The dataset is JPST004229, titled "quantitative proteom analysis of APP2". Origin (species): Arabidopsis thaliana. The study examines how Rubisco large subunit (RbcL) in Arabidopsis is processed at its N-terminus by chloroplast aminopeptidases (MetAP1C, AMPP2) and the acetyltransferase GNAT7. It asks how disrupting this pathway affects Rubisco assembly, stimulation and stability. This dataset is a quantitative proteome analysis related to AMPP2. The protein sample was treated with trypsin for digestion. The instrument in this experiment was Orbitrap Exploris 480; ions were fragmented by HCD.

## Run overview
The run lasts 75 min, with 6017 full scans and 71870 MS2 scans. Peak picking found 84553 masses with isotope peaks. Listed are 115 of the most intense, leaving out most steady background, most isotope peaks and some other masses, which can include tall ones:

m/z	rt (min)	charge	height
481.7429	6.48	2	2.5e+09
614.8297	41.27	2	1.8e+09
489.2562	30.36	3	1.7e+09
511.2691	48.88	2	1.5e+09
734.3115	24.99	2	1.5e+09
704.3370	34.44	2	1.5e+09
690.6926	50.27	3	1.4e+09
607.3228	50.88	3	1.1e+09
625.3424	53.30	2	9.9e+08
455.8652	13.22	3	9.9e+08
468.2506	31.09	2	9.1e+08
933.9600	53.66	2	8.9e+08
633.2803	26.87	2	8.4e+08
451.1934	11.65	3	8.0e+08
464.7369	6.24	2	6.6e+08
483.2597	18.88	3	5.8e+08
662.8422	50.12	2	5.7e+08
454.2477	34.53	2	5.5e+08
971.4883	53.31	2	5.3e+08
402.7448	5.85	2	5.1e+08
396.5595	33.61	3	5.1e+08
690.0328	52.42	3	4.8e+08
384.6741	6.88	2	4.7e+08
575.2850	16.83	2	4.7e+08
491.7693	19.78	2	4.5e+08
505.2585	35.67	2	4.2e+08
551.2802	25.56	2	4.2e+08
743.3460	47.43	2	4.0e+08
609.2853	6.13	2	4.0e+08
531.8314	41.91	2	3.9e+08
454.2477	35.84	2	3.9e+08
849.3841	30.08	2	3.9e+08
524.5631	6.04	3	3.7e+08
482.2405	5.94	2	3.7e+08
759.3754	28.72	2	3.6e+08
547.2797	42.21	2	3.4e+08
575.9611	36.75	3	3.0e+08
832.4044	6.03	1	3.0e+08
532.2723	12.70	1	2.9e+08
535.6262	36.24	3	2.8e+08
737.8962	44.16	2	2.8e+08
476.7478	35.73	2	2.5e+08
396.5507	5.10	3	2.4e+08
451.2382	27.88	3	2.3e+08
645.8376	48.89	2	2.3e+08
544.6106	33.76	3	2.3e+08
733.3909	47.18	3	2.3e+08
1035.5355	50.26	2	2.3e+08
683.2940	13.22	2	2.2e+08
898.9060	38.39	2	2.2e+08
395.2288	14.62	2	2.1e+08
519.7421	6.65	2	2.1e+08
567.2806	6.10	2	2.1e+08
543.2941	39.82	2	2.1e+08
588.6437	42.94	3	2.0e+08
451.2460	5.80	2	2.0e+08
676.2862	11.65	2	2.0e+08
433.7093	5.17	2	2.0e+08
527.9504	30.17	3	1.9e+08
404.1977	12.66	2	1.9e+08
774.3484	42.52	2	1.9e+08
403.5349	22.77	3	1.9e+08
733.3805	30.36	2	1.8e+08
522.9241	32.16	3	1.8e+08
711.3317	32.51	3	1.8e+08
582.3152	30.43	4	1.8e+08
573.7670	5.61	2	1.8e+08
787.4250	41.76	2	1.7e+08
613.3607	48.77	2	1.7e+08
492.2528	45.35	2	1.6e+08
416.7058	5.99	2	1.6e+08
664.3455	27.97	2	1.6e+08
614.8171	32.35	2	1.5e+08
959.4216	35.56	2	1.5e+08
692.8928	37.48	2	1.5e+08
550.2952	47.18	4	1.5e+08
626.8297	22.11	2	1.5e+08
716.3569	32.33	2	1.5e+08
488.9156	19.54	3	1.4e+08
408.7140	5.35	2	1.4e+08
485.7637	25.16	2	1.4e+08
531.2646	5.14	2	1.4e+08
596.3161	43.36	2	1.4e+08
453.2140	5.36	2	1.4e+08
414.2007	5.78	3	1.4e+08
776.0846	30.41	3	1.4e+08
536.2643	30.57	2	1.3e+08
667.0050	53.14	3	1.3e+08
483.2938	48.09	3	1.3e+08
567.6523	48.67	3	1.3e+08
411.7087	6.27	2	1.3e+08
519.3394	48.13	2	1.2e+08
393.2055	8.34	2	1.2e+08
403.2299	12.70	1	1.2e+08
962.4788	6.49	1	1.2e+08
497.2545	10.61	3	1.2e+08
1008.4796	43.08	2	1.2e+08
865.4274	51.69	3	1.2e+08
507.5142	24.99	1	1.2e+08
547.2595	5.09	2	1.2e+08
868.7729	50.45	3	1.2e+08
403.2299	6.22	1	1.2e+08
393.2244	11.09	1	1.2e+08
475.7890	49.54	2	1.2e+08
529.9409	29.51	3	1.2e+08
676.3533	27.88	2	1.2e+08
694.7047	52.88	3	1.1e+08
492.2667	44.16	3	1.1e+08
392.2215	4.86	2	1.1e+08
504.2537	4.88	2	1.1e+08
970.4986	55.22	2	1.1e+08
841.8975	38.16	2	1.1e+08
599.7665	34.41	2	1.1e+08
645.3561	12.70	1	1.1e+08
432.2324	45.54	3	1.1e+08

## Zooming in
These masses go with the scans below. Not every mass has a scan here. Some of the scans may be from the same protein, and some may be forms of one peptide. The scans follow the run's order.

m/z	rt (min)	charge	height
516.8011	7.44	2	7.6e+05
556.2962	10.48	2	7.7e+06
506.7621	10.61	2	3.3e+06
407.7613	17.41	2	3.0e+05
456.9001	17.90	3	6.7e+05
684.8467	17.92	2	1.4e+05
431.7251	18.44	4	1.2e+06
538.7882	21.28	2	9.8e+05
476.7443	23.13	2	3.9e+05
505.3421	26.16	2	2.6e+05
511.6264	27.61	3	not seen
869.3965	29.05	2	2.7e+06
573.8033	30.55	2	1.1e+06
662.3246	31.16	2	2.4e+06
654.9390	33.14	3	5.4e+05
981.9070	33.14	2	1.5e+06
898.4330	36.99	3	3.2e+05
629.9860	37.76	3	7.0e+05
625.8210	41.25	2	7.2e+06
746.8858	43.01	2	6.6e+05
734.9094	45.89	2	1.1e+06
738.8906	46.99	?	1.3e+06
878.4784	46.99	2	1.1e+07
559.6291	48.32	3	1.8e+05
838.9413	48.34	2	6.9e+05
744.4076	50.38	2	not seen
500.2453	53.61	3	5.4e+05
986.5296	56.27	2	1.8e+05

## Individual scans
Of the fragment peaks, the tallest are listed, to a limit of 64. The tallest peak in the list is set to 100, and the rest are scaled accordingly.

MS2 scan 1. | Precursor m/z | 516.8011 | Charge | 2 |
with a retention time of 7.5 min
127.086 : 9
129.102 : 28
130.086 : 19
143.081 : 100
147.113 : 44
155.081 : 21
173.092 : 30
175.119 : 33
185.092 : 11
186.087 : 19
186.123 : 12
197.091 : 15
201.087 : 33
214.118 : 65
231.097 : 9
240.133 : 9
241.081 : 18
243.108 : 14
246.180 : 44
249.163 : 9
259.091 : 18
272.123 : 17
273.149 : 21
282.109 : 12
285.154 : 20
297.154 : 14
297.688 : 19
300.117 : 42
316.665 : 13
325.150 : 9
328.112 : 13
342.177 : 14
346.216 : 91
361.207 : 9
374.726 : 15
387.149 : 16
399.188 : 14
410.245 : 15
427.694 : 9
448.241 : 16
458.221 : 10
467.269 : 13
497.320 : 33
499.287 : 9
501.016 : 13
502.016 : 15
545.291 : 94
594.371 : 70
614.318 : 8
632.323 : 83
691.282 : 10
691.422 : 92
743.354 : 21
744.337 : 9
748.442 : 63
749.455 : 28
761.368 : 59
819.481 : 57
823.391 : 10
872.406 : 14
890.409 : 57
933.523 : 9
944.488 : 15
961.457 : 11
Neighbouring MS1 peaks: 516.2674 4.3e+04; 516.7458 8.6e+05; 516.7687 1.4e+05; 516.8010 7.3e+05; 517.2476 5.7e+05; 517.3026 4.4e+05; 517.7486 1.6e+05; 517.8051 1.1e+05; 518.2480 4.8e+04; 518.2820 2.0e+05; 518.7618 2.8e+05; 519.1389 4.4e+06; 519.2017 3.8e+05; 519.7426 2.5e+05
Candidate: VNAGPPPPKR
How sure: 99%
Ions assigned: y6 at 691.422 | y6++ at 346.216 | y5 at 594.371 | b2 at 214.118 | y7 at 748.442 | y8 at 819.481 | y4 at 497.320 | y1 at 175.119 | b3 at 285.154 | y5++ at 297.688 | y7++ at 374.726 | b2-NH3 at 197.091 | y8++ at 410.245 | internal-NAG at 243.108 | b4 at 342.177 | y9++ at 467.269 | a2 at 186.123 | b4-NH3 at 325.150 | y9 at 933.523
Looks chimeric with: AAEESPSDVK [z=2] - b2 at 143.081 | y1 at 147.113 | y2 at 246.180 | b3 at 272.123 | y3 at 361.207 | y4 at 448.241 | y5 at 545.291 | y6 at 632.323 | y7 at 761.368 | y8 at 890.409

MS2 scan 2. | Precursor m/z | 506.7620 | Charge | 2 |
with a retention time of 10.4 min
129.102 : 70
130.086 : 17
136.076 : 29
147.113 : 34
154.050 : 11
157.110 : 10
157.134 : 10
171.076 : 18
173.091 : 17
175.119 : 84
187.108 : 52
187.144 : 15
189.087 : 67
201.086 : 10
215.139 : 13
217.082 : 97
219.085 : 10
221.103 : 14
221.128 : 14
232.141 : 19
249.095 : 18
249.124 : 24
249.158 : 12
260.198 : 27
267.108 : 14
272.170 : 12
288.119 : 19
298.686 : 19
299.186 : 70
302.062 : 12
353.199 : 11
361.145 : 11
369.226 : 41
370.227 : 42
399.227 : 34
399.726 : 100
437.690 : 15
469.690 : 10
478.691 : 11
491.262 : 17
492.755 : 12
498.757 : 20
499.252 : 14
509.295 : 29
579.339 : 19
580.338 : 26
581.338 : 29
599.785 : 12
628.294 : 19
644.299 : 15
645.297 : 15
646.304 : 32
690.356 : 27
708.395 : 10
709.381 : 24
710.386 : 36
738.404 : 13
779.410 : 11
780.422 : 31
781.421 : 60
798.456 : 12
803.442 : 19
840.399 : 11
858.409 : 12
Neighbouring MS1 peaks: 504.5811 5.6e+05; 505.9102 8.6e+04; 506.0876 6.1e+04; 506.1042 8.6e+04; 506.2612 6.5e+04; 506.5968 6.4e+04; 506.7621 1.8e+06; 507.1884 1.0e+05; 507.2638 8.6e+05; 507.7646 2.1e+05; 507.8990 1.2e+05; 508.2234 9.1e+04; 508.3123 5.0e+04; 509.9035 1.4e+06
Candidate: SEAEARPPR
How sure: 99%
Ions assigned: b2 at 217.082 | y1 at 175.119 | a2 at 189.087 | y3 at 369.226 | y5++ at 298.686 | b3 at 288.119 | y5-NH3 at 579.339 | b6 at 644.299 | y2 at 272.170 | y7-NH3 at 779.410 | y1-H2O at 157.110

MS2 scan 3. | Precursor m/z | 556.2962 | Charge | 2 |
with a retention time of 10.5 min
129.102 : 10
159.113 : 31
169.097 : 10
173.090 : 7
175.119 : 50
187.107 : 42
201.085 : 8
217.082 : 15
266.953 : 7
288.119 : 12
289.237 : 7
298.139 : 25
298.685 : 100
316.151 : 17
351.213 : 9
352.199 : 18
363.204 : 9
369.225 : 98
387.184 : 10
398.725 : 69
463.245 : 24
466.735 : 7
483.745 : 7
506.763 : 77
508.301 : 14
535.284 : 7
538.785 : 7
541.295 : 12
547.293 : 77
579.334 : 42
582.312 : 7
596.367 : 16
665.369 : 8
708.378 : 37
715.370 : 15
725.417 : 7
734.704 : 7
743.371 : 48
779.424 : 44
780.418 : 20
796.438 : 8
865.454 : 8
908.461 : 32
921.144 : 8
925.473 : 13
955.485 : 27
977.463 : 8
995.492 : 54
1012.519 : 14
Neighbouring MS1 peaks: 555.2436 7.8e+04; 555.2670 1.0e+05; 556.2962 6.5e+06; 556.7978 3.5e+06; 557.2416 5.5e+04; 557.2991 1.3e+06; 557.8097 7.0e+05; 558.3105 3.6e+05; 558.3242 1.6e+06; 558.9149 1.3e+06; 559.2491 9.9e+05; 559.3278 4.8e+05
Relative to scan 2, the neutral mass is about 99.07 Da heavier. Shared peaks include that scan's y1, y3 and y5++. Moved by the same mass: scan 2's b2 to 316.151 (b3 here), b3 to 387.184 (b4 here), b6 to 743.371 (b7 here).
Candidate: VSEAEARPPR
How sure: 99%
Ions assigned: y5++ at 298.685 | y3 at 369.225 | y9++ at 506.763 | precursor-H2O++ at 547.293 | y7++ at 398.725 | y9-NH3 at 995.492 | y1 at 175.119 | b7 at 743.371 | y7-NH3 at 779.424 | y5-NH3 at 579.334 | b2 at 187.107 | y6-NH3 at 708.378 | y8-NH3 at 908.461 | a2 at 159.113 | b3-H2O at 298.139 | y8++ at 463.245 | y3-NH3 at 352.199 | b3 at 316.151 | y5 at 596.367 | internal-SE at 217.082 | a7 at 715.370 | y4-NH3 at 508.301 | y9 at 1012.519 | y8 at 925.473 | internal-SEA at 288.119 | b2-H2O at 169.097 | b4 at 387.184 | y6++ at 363.204 | y3-H2O at 351.213 | y7 at 796.438 | internal-EA at 201.085 | y6 at 725.417 | internal-EA-CO at 173.090

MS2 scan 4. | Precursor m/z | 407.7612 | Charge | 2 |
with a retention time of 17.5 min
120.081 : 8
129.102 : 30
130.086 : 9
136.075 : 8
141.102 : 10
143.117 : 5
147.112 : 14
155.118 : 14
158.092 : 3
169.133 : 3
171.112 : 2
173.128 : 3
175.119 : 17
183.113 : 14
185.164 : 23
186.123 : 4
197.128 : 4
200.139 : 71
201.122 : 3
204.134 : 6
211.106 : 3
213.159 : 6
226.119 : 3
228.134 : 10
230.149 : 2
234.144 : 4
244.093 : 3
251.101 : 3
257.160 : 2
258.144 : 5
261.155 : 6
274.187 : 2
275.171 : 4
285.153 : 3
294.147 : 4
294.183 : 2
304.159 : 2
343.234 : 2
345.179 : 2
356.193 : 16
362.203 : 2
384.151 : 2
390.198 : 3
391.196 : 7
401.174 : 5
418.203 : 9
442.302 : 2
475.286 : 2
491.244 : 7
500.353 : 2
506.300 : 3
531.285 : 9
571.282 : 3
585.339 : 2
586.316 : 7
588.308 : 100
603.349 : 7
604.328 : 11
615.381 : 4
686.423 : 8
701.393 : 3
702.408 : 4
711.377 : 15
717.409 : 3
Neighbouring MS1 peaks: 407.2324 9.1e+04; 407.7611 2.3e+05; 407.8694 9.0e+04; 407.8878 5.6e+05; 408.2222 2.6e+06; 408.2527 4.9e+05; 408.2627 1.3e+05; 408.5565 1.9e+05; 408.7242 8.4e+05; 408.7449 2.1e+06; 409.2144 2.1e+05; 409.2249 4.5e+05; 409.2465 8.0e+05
Candidate: KADLLVR
How sure: 95%
Ions assigned: b2 at 200.139 | y1 at 175.119 | b2-NH3 at 183.113 | y6 at 686.423 | y5 at 615.381 | y1-NH3 at 158.092 | y2 at 274.187 | y2-NH3 at 257.160 | y4 at 500.353
Looks chimeric with: VLITDQK [z=2] - y1 at 147.112 | b2 at 213.159 | y2 at 275.171 | y3 at 390.198 | y4 at 491.244 | y5 at 604.328 | y6 at 717.409

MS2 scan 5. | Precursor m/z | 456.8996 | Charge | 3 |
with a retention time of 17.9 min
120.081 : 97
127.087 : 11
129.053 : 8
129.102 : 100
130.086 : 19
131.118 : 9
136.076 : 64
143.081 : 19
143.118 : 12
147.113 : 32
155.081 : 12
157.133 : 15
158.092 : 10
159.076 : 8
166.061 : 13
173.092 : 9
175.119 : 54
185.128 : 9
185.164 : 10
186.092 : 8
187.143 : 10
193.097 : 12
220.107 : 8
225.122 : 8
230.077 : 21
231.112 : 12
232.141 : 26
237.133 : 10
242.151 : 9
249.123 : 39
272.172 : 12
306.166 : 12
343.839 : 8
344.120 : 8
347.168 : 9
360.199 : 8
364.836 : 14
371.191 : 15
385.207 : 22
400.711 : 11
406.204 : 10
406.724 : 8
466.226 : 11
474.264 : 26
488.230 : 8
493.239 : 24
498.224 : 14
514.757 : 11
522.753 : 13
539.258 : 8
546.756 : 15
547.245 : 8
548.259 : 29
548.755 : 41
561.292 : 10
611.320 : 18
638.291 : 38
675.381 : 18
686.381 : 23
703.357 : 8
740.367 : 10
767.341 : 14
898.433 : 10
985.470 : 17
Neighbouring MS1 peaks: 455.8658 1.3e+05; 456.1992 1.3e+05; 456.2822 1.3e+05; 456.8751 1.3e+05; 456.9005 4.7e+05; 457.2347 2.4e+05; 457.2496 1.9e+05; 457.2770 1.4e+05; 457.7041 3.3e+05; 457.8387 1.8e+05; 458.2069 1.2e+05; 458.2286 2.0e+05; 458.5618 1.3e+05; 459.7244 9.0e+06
Candidate: AAIQSSAEHGIER
How sure: 99%
Ions assigned: y1 at 175.119 | y10-NH3++ at 548.755 | y10-H2O++ at 548.259 | y4 at 474.264 | y9++ at 493.239 | b2 at 143.081 | y5 at 611.320 | y9 at 985.470 | y5++ at 306.166 | y6 at 740.367 | y8 at 898.433 | y1-NH3 at 158.092 | y7++ at 406.204

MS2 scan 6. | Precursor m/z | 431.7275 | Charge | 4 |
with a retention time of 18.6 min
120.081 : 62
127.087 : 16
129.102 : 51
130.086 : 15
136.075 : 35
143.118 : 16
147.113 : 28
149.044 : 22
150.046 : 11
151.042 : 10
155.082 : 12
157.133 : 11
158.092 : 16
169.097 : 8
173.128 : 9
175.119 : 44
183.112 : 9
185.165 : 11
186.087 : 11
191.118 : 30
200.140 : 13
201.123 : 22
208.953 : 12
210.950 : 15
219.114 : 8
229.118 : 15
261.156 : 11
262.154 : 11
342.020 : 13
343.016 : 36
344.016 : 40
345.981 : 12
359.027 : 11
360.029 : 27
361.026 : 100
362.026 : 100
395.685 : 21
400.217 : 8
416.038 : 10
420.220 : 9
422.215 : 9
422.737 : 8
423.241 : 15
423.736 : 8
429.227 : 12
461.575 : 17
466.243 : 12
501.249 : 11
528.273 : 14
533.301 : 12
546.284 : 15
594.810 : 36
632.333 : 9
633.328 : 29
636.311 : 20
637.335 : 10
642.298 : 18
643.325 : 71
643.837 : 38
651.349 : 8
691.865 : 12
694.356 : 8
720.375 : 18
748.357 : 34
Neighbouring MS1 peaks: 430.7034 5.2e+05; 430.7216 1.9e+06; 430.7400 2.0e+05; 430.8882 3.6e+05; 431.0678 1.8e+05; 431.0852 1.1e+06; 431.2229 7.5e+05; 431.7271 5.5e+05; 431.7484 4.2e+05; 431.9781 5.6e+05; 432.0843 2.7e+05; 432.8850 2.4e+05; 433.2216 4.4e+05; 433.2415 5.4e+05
Compared with scan 1, the neutral mass is about 691.29 Da heavier. Shared peaks include scan 1's y1. Moved by the same mass, divided by the ion's charge: that scan's y5++ to 643.325 (y11++ here), y6++ to 691.865 (y12++ here), y7++ to 720.375 (y13++ here).
Candidate: VNAGPPPPKREDGFSR
How sure: 99%
Ions assigned: y11++ at 643.325 | imm. F at 120.081 | y1 at 175.119 | y10++ at 594.810 | b7 at 633.328 | y13++ at 720.375 | y12+++ at 461.575 | y1-NH3 at 158.092 | y9++ at 546.284 | y4 at 466.243 | y11+++ at 429.227 | y12++ at 691.865 | y2 at 262.154 | b12+++ at 420.220

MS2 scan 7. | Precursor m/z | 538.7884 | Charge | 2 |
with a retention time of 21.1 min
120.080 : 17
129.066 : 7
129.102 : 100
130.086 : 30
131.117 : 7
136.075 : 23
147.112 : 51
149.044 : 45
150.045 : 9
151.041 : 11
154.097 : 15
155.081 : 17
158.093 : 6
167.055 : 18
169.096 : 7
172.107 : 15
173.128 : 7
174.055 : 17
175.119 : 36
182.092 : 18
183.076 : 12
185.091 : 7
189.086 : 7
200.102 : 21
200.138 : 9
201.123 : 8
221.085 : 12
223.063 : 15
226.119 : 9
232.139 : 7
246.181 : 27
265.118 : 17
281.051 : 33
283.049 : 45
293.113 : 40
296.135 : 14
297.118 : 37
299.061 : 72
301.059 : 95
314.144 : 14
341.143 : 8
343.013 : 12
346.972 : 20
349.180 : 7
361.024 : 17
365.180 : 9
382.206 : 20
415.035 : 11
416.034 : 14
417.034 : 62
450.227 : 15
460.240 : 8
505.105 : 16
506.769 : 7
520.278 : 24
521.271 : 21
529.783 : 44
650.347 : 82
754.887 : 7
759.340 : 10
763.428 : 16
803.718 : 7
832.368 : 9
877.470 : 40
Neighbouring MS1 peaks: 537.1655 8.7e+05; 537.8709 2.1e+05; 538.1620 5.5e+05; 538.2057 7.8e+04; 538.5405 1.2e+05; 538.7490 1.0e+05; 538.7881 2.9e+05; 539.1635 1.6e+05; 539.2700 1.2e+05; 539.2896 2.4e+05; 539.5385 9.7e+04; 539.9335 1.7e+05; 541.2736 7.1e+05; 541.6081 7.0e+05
Candidate: QANILSTSSR
How sure: 99%
Ions assigned: y6 at 650.347 | precursor-H2O++ at 529.783 | y8 at 877.470 | b3-NH3 at 297.118 | y1 at 175.119 | b2 at 200.102 | b2-H2O at 182.092 | y7 at 763.428 | a2 at 172.107 | y4 at 450.227 | b3-H2O at 296.135 | b3 at 314.144 | b2-NH3 at 183.076 | y3 at 349.180 | y1-NH3 at 158.093

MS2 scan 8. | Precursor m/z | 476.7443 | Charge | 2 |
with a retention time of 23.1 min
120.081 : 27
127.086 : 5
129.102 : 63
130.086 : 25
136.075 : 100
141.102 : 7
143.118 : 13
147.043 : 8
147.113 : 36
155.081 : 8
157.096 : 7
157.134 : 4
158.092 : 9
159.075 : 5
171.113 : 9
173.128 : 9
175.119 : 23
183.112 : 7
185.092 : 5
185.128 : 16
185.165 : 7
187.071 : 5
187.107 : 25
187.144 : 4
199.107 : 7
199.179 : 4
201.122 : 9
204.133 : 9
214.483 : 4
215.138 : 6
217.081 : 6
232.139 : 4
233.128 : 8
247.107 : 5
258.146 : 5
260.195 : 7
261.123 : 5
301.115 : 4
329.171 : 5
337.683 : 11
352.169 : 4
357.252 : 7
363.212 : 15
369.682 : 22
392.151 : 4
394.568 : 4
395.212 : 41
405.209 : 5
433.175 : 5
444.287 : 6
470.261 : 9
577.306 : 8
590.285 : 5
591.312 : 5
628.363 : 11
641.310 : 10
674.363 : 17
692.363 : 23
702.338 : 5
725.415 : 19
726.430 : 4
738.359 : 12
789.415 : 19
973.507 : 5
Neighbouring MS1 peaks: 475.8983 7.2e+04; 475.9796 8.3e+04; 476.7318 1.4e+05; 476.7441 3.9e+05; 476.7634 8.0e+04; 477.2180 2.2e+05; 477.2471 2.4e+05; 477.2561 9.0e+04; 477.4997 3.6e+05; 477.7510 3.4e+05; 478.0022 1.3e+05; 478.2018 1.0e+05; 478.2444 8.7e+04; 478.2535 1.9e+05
Candidate: YPTM[Oxidation]SPLK
How sure: 99%
Ions assigned: imm. Y at 136.075 | y1-H2O at 129.102 | y7++ at 395.212 | y1 at 147.113 | y1-NH3 at 130.086 | y6 at 692.363 | y7 at 789.415 | y7-CH4SO at 725.415 | y6-H2O at 674.363 | y7-CH4SO++ at 363.212 | y6-H2O++ at 337.683 | y6-CH4SO at 628.363 | a2 at 233.128 | y3 at 357.252 | y2 at 260.195 | y4 at 444.287 | y5 at 591.312 | internal-PTM[Oxidation]S at 433.175 | b2 at 261.123

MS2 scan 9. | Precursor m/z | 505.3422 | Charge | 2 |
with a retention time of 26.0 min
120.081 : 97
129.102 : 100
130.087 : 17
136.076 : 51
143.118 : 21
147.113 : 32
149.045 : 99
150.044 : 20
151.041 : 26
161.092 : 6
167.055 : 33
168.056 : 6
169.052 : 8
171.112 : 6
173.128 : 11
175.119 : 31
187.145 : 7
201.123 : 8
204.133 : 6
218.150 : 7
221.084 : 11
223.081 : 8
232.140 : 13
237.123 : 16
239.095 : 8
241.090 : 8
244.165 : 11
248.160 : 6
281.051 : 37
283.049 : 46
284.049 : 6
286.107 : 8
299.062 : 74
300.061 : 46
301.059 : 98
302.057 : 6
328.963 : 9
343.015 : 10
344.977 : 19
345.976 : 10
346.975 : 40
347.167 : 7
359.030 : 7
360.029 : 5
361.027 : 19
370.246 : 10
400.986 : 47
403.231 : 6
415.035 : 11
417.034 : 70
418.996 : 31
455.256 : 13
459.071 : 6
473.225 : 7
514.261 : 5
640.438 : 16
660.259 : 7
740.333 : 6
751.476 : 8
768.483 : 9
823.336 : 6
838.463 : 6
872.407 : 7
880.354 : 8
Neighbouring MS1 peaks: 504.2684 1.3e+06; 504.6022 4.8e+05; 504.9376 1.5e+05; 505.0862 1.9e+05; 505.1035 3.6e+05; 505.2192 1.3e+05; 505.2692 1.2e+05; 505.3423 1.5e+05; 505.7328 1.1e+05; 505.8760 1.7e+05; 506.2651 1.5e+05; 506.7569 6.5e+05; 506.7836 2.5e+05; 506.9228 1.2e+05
Candidate: LKQPIVIAK
How sure: 90%
Ions assigned: y1-H2O at 129.102 | y1 at 147.113 | y1-NH3 at 130.087 | y6 at 640.438 | b3 at 370.246 | y7 at 768.483 | y2-NH3 at 201.123 | y7-NH3 at 751.476 | y2 at 218.150

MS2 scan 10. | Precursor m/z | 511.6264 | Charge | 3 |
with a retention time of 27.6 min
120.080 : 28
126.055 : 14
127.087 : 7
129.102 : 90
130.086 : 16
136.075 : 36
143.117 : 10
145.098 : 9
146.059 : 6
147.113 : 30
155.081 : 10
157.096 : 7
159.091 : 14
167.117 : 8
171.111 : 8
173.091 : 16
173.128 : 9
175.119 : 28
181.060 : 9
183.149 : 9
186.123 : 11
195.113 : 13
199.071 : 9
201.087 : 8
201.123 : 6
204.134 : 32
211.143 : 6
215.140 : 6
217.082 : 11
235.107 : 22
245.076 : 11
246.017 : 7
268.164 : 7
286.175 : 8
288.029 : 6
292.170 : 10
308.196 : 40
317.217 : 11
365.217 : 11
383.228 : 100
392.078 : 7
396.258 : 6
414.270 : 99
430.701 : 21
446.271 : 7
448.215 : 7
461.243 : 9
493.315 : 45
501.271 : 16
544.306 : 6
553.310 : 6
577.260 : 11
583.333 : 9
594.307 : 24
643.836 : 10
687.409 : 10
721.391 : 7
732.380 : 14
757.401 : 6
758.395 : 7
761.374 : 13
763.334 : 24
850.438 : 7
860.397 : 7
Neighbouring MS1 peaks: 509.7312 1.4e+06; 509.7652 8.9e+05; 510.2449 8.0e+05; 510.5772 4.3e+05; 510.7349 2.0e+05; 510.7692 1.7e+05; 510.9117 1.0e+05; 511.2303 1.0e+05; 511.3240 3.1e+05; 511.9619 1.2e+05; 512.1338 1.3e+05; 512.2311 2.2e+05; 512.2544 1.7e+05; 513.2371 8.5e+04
Candidate: RPAEVLGQVHVATR
How sure: 85%
Competing matches: RPAEVIGQVHVATR 5%
Ions assigned (best match): y1 at 175.119 | y5++ at 292.170 | y5 at 583.333 | y4 at 446.271 | b5 at 553.310 | b10++ at 544.306

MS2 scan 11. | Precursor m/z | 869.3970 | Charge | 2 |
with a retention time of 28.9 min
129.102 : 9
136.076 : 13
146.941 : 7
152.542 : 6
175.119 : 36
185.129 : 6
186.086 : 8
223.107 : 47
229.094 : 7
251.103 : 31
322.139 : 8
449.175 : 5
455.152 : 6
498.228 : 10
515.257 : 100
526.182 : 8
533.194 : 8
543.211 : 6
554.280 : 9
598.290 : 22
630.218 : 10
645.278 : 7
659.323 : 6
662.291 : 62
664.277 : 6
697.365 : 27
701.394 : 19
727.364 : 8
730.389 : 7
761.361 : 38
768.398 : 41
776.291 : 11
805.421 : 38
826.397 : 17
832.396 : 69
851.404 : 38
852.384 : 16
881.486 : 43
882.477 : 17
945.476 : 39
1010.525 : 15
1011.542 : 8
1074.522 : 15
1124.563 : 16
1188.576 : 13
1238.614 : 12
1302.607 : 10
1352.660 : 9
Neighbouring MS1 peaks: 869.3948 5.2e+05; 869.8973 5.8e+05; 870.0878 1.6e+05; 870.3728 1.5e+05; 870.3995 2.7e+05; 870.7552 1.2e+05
Candidate: SYANNNELAVM[Oxidation]PQDR
How sure: 99%
Ions assigned: y4 at 515.257 | y7 at 832.396 | y5 at 662.291 | a2 at 223.107 | y8-CH4SO at 881.486 | y7-CH4SO at 768.398 | y8 at 945.476 | y6 at 761.361 | y1 at 175.119 | b2 at 251.103 | y6-CH4SO at 697.365 | y5-CH4SO at 598.290 | y10-CH4SO at 1124.563 | y9-CH4SO at 1010.525 | y9 at 1074.522 | imm. Y at 136.076 | y10 at 1188.576 | y11-CH4SO at 1238.614 | b7-NH3 at 776.291 | y4-NH3 at 498.228 | y11 at 1302.607 | y12-CH4SO at 1352.660 | b3 at 322.139 | b5-NH3 at 533.194 | internal-AN at 186.086 | internal-NN at 229.094 | internal-LA at 185.129

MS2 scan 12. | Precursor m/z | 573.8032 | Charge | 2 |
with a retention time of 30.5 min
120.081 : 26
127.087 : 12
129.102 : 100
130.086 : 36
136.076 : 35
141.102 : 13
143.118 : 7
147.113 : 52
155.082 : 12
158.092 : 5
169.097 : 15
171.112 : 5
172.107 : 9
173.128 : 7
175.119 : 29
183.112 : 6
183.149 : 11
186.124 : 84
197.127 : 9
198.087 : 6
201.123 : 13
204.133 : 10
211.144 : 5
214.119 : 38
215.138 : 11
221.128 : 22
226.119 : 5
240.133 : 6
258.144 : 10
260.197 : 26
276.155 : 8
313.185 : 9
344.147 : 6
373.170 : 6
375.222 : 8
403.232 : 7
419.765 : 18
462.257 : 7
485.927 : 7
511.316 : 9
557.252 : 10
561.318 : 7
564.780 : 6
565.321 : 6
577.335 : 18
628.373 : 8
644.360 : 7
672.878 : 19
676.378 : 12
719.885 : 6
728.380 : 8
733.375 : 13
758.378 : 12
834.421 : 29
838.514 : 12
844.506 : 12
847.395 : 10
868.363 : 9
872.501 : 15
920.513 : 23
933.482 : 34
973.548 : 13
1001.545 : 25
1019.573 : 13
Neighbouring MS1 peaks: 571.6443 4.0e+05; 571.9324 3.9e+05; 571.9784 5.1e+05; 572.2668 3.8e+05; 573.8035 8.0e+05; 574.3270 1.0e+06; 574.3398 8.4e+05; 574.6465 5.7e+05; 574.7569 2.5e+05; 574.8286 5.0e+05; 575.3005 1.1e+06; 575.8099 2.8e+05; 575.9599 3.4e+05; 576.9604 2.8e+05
Candidate: NVVTGDVSDLK
How sure: 99%
Ions assigned: y1-H2O at 129.102 | a2 at 186.124 | y1 at 147.113 | b2 at 214.119 | y1-NH3 at 130.086 | y9 at 933.482 | y8 at 834.421 | y2 at 260.197 | y7 at 733.375 | internal-VTG at 258.144 | b3 at 313.185 | y3 at 375.222 | y5 at 561.318 | y4 at 462.257 | internal-VTG-H2O at 240.133 | internal-VTGD at 373.170

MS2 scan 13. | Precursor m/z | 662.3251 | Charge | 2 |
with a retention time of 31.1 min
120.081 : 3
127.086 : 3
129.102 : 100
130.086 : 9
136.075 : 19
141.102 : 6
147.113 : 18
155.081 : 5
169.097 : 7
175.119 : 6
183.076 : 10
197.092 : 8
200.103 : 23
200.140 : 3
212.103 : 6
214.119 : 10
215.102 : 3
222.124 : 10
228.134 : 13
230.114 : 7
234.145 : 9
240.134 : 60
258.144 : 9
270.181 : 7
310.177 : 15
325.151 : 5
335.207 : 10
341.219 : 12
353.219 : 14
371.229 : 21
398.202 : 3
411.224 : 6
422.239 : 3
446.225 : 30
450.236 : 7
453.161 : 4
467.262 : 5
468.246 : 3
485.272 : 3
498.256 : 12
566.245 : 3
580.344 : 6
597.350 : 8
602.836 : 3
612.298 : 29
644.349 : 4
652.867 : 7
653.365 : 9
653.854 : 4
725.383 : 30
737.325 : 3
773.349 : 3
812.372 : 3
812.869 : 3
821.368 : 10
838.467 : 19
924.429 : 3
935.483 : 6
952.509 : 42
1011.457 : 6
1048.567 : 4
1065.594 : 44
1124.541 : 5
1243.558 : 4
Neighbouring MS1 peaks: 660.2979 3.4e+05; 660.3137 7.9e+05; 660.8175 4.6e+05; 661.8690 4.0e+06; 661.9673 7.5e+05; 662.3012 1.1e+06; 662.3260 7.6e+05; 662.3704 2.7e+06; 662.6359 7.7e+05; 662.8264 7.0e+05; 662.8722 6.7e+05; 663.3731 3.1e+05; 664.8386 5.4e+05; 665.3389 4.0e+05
Candidate: AQISSDYIPDSK
How sure: 99%
Ions assigned: y1-H2O at 129.102 | y4 at 446.225 | b2 at 200.103 | imm. Y at 136.075 | y1 at 147.113 | b2-NH3 at 183.076 | y1-NH3 at 130.086 | y2 at 234.145 | y9 at 1011.457 | y10 at 1124.541 | y8 at 924.429
Looks chimeric with: EKLNLINSTYK [z=2] - b2 at 258.144 | y2 at 310.177 | b3 at 371.229 | y3 at 411.224 | b4 at 485.272 | y4 at 498.256 | y5 at 612.298 | y6 at 725.383 | y7 at 838.467 | y8 at 952.509 | y9 at 1065.594

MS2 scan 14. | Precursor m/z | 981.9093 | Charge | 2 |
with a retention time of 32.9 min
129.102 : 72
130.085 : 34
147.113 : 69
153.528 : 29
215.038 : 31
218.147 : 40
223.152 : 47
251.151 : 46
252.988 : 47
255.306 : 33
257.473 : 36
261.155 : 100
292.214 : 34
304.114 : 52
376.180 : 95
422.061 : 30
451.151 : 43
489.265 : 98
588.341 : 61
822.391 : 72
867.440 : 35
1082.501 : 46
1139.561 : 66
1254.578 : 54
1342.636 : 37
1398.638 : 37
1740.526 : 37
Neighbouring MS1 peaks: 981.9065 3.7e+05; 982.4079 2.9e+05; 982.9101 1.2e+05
Candidate: TSDM[Oxidation]NGSDGPYSM[Oxidation]VLDNK
How sure: 99%
Ions assigned: y2 at 261.155 | y4 at 489.265 | y3 at 376.180 | y7 at 822.391 | y1-H2O at 129.102 | y1 at 147.113 | y10 at 1139.561 | y5 at 588.341 | y11 at 1254.578 | b3 at 304.114 | y9 at 1082.501 | b4 at 451.151 | y13 at 1398.638 | y1-NH3 at 130.085

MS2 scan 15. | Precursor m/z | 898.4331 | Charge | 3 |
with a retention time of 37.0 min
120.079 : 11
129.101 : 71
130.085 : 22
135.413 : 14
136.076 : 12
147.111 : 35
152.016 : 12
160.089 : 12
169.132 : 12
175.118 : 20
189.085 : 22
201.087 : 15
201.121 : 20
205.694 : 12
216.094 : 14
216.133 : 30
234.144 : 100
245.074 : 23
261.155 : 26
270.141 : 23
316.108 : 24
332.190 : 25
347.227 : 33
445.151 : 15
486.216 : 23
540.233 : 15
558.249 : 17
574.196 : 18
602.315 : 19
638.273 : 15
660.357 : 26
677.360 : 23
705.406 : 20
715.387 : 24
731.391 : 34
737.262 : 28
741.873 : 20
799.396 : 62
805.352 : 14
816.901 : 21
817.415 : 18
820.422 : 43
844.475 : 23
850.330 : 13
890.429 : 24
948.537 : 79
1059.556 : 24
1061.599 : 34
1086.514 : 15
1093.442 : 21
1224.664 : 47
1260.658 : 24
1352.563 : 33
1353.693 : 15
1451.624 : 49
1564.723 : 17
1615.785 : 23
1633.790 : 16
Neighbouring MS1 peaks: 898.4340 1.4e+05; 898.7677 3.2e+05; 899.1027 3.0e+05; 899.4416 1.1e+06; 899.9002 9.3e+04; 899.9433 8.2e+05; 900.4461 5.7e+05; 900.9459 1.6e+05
Candidate: TSVSEPSTGSGAPSSTSNTNLANTLANK
How sure: 90%
Ions assigned: y1-H2O at 129.101 | y1 at 147.111 | y7 at 731.391 | y2 at 261.155 | y6 at 660.357 | y3 at 332.190 | y10 at 1059.556 | y12 at 1260.658 | y16-NH3 at 1615.785 | y8 at 844.475 | b3-H2O at 270.141 | b5-H2O at 486.216 | b2 at 189.085 | y1-NH3 at 130.085 | y16++ at 816.901 | y23-H2O++ at 1086.514 | internal-SGA at 216.094

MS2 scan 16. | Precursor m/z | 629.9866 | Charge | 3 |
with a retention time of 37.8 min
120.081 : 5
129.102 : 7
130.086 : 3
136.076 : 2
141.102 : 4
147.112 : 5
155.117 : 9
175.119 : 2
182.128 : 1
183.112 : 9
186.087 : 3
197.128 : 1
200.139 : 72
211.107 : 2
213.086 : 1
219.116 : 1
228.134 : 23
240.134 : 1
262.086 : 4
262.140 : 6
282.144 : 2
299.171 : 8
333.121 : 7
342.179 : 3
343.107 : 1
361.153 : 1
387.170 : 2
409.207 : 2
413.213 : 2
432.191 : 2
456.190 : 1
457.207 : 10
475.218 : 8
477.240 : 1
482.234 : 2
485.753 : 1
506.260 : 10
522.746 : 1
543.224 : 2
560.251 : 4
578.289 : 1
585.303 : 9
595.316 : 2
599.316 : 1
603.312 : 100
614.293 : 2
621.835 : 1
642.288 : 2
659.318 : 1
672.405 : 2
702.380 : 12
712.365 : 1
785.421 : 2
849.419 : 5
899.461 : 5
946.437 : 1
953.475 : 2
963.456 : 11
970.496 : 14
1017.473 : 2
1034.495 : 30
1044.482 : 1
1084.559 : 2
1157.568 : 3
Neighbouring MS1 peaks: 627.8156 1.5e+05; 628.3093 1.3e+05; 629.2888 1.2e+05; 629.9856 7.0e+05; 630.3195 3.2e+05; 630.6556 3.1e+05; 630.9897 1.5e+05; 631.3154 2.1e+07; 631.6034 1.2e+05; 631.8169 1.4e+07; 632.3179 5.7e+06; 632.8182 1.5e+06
Candidate: QVFGDKEPDAEGLNQLK
How sure: 90%
Ions assigned: a2 at 200.139 | b2 at 228.134 | y9-NH3 at 970.496 | y1-H2O at 129.102 | y1 at 147.112 | imm. F at 120.081 | y1-NH3 at 130.086 | internal-GLNQ at 413.213 | y10 at 1084.559 | y6 at 672.405 | b2-NH3 at 211.107 | y9-NH3++ at 485.753

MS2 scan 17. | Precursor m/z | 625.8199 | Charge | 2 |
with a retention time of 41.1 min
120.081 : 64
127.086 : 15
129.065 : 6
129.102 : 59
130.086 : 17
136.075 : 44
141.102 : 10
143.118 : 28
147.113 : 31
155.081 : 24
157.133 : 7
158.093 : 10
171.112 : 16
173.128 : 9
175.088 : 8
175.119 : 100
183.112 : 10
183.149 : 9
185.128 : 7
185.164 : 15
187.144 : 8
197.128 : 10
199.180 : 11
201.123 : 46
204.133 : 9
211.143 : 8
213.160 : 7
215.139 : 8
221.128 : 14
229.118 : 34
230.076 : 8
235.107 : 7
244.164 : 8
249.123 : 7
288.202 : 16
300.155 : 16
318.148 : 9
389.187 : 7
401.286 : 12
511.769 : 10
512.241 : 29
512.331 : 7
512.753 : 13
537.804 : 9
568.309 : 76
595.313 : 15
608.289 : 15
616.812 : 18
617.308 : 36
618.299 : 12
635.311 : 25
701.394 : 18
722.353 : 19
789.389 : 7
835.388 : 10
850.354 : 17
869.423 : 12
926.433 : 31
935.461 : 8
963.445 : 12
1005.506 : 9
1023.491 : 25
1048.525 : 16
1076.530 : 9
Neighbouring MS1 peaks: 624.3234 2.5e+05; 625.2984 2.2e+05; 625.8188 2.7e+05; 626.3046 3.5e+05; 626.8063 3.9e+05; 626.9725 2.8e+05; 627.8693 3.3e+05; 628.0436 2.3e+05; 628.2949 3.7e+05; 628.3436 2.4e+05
Candidate: IGEYEEELLR
How sure: 90%
Ions assigned: y1 at 175.119 | imm. Y at 136.075 | precursor-NH3++ at 617.308 | a2 at 143.118 | precursor-H2O++ at 616.812 | b7 at 850.354 | b2 at 171.112 | y2 at 288.202 | b3 at 300.155 | y3 at 401.286 | y1-NH3 at 158.093

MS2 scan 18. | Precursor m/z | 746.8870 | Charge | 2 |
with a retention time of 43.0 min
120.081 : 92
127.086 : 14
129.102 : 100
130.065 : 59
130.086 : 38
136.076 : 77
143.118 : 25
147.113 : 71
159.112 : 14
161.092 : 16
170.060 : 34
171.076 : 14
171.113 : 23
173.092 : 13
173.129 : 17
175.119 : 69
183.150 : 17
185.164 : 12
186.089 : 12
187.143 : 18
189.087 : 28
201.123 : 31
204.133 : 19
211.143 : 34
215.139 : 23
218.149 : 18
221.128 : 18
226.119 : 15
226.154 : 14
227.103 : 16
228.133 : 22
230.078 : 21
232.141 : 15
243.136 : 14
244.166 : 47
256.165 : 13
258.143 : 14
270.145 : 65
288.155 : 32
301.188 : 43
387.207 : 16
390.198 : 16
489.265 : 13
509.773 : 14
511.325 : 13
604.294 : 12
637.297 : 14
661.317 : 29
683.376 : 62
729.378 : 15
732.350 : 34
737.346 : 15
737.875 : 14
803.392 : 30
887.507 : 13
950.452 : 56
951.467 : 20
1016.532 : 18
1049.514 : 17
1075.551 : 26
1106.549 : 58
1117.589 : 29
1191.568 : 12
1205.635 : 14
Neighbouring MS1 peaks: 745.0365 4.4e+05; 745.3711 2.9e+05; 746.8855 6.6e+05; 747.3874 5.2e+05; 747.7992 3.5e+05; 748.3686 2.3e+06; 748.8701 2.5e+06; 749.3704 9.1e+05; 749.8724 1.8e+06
Candidate: TSVVGVFAAGDVQDK
How sure: 99%
Ions assigned: y1-H2O at 129.102 | imm. F at 120.081 | y1 at 147.113 | b3-H2O at 270.145 | y11 at 1106.549 | y9 at 950.452 | y1-NH3 at 130.086 | y7 at 732.350 | b3 at 288.155 | y8 at 803.392 | y6 at 661.317 | b2 at 189.087 | y10 at 1049.514 | y3 at 390.198 | a2 at 161.092 | y12 at 1205.635 | precursor-H2O++ at 737.875 | b2-H2O at 171.076 | y4 at 489.265 | internal-VVG at 256.165 | y5 at 604.294

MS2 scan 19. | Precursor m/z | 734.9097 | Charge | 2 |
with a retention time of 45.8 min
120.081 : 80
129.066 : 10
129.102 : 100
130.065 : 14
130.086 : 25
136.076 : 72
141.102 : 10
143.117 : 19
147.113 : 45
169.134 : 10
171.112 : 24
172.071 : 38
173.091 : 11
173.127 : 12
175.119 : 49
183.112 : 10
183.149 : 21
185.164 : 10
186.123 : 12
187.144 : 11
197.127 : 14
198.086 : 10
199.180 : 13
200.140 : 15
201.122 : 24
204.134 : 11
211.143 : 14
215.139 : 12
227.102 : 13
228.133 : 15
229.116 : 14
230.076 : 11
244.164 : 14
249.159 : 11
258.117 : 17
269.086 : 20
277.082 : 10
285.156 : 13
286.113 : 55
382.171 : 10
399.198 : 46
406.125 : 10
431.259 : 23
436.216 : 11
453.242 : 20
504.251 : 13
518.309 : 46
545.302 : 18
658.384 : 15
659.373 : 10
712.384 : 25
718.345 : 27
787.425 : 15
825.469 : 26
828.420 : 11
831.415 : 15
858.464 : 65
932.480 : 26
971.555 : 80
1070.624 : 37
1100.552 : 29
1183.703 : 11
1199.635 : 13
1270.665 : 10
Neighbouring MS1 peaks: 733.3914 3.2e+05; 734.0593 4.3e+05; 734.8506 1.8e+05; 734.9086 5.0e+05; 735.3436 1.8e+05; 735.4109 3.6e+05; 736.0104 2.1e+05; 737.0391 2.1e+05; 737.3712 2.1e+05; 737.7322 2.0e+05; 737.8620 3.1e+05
Candidate: NGNLVLAELNGQVK
How sure: 99%
Ions assigned: y1-H2O at 129.102 | y9 at 971.555 | y8 at 858.464 | b3 at 286.113 | b4 at 399.198 | y1 at 147.113 | b2 at 172.071 | y10 at 1070.624 | y1-NH3 at 130.086 | y4 at 431.259 | b3-NH3 at 269.086 | y5 at 545.302 | a3 at 258.117 | y6 at 658.384 | y7 at 787.425 | internal-GNL at 285.156 | y11 at 1183.703 | b4-NH3 at 382.171

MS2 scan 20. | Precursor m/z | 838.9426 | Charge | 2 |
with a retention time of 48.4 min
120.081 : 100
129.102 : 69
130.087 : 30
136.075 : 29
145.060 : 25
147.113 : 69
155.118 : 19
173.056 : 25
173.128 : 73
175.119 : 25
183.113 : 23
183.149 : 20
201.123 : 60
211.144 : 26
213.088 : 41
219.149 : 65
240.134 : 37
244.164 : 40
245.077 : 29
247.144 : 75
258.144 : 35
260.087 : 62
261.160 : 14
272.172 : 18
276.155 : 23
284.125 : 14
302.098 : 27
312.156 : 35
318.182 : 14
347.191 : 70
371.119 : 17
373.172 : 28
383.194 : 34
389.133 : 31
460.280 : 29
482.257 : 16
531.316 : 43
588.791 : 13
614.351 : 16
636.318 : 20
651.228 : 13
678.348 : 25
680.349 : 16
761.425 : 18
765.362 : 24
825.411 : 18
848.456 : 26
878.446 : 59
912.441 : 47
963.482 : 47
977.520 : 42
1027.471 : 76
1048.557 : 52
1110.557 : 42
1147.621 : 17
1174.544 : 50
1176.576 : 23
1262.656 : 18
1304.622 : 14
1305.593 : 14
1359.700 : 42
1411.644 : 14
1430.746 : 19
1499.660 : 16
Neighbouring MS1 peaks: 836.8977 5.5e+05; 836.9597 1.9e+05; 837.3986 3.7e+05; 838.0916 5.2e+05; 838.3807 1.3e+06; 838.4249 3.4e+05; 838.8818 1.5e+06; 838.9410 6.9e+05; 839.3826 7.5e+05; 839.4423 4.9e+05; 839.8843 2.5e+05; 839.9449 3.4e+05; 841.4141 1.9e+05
Candidate: FVAPDVAVLESDSTVK
How sure: 99%
Ions assigned: imm. F at 120.081 | b2 at 247.144 | y1 at 147.113 | y1-H2O at 129.102 | a2 at 219.149 | y8 at 878.446 | y10 at 1048.557 | y13 at 1359.700 | y9 at 977.520 | internal-PDV at 312.156 | internal-VAPD at 383.194 | y1-NH3 at 130.087 | y7 at 765.362 | y6 at 636.318 | y14 at 1430.746 | y12 at 1262.656 | y11 at 1147.621 | y13++ at 680.349 | b3 at 318.182 | internal-APD at 284.125
Looks chimeric with: LSGDEFDSFM[Oxidation]ALAEK [z=2] - b2 at 201.123 | b3 at 258.144 | y2 at 276.155 | y3 at 347.191 | b4 at 373.172 | y4 at 460.280 | y5 at 531.316 | y6 at 678.348 | y9 at 1027.471 | y10 at 1174.544

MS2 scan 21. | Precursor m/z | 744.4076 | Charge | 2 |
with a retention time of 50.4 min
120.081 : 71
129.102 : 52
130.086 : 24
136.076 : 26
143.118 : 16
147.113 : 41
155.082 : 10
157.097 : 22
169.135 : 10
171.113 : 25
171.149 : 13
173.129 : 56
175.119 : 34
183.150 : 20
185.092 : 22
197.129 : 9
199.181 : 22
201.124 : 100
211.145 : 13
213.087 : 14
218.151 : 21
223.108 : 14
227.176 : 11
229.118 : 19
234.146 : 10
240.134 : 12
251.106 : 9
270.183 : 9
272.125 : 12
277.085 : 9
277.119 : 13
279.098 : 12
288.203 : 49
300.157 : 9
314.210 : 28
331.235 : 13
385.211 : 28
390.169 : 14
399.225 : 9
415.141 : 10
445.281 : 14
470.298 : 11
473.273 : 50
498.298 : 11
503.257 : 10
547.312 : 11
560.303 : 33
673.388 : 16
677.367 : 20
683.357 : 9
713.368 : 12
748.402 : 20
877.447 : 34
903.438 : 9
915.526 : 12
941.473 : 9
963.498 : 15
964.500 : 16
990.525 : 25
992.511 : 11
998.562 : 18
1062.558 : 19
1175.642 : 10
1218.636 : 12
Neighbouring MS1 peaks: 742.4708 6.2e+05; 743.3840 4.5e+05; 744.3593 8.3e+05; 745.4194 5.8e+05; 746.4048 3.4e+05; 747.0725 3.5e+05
Candidate: LGVDIIEAGFPAASK
How sure: 99%
Ions assigned: imm. F at 120.081 | y1-H2O at 129.102 | y5 at 473.273 | y1 at 147.113 | y9 at 877.447 | b4 at 385.211 | y10 at 990.525 | b2 at 171.113 | y1-NH3 at 130.086 | y8 at 748.402 | y7 at 677.367 | a2 at 143.118 | y12 at 1218.636 | internal-PAA at 240.134 | internal-GVD at 272.125 | b5 at 498.298 | a5 at 470.298 | y2 at 234.146 | b3 at 270.183

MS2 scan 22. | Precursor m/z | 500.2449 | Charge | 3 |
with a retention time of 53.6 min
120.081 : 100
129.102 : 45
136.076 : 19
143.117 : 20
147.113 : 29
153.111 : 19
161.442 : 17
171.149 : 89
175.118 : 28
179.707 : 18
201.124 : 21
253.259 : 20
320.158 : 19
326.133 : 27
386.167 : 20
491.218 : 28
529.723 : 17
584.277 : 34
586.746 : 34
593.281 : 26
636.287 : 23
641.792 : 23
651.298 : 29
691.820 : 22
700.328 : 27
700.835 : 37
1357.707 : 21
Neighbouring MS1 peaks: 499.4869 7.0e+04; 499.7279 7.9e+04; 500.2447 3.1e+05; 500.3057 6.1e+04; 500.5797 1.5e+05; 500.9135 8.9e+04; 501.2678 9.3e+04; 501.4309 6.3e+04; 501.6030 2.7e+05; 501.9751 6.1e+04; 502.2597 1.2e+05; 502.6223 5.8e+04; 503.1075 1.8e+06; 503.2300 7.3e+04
Candidate: unidentified

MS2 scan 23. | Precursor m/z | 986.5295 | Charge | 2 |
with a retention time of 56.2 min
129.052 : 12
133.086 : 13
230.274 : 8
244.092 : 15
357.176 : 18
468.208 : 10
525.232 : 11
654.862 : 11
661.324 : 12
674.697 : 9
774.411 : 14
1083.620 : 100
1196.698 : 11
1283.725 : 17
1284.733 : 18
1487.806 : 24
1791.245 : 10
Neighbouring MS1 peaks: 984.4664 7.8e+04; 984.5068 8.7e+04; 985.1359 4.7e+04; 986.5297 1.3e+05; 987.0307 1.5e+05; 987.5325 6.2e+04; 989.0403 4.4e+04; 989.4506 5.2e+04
Candidate: QDLQGFSIPVILVENSGR
How sure: 90%
Ions assigned: y10 at 1083.620 | y14 at 1487.806 | b3 at 357.176 | y12 isotope at 1284.733 | y12 at 1283.725 | b2 at 244.092 | y7 at 774.411 | y6 at 661.324 | b5-NH3 at 525.232 | y11 at 1196.698 | b4-NH3 at 468.208

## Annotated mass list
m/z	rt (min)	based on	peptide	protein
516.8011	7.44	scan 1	VNAGPPPPKR	CP29B (or a close relative)
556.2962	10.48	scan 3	VSEAEARPPR	CP29B (or a close relative)
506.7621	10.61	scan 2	SEAEARPPR	CP29B (or a close relative)
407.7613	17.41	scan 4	KADLLVR	PDIL5-2
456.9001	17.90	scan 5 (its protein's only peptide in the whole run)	AAIQSSAEHGIER	WAT1 (rests on one peptide)
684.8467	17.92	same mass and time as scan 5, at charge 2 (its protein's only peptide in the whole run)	AAIQSSAEHGIER	WAT1 (rests on one peptide)
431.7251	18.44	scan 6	VNAGPPPPKREDGFSR	CP29B
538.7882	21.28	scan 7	QANILSTSSR	PPD1
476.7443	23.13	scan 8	YPTM[Oxidation]SPLK	VHA-C
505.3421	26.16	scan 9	LKQPIVIAK	PDIL5-2
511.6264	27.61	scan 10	RPAEVLGQVHVATR	BCHC2
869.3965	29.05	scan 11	SYANNNELAVM[Oxidation]PQDR	PPD1
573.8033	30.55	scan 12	NVVTGDVSDLK	NTR2 (or a close relative)
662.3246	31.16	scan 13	AQISSDYIPDSK	GLB1
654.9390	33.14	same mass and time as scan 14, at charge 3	TSDM[Oxidation]NGSDGPYSM[Oxidation]VLDNK	At1g78820
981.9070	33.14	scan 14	TSDM[Oxidation]NGSDGPYSM[Oxidation]VLDNK	At1g78820
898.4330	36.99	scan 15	TSVSEPSTGSGAPSSTSNTNLANTLANK	BCHC2
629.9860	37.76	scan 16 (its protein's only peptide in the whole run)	QVFGDKEPDAEGLNQLK	CYP72A11 (or a close relative) (rests on one peptide)
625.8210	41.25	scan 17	IGEYEEELLR	FPP4
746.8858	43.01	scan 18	TSVVGVFAAGDVQDK	NTR2
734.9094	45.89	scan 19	NGNLVLAELNGQVK	At1g78820
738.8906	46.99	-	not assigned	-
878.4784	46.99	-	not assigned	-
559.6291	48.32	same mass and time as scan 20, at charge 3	FVAPDVAVLESDSTVK	PDIL5-2
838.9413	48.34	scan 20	FVAPDVAVLESDSTVK	PDIL5-2
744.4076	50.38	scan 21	LGVDIIEAGFPAASK	IPMS1 (or a close relative)
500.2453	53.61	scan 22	not assigned	-
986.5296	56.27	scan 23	QDLQGFSIPVILVENSGR	TOC34

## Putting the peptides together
- Scans 1, 2, 3 and 6: 4 peptides of RNA-binding protein CP29B, chloroplastic (CP29B, Q9ZUU4). These scans cover residues 164-179 and 277-286 of its 289 residues. 3 of the peptides could also come from a close relative.
- Scans 4, 9 and 20: 3 peptides of Protein disulfide-isomerase 5-2 (PDIL5-2, Q94F09). These scans cover residues 81-89, 126-132 and 137-152 of its 440 residues.
- Scans 7 and 11: 2 peptides of PsbP domain-containing protein 1, chloroplastic (PPD1, O23403). These scans cover residues 195-204 and 221-235 of its 287 residues.
- Scans 10 and 15: 2 peptides of BEACH domain-containing protein C2 (BCHC2, F4IG73). These scans cover residues 656-669 and 2760-2787 of its 3001 residues.
- Scans 12 and 18: 2 peptides of Thioredoxin reductase 2 (NTR2, Q39242). These scans cover residues 287-297 and 335-349 of its 383 residues. 1 of the peptides could also come from a close relative.
- Scans 14 and 19: 2 peptides of EP1-like glycoprotein 1 (At1g78820, Q9ZVA1). These scans cover residues 114-127 and 187-204 of its 455 residues.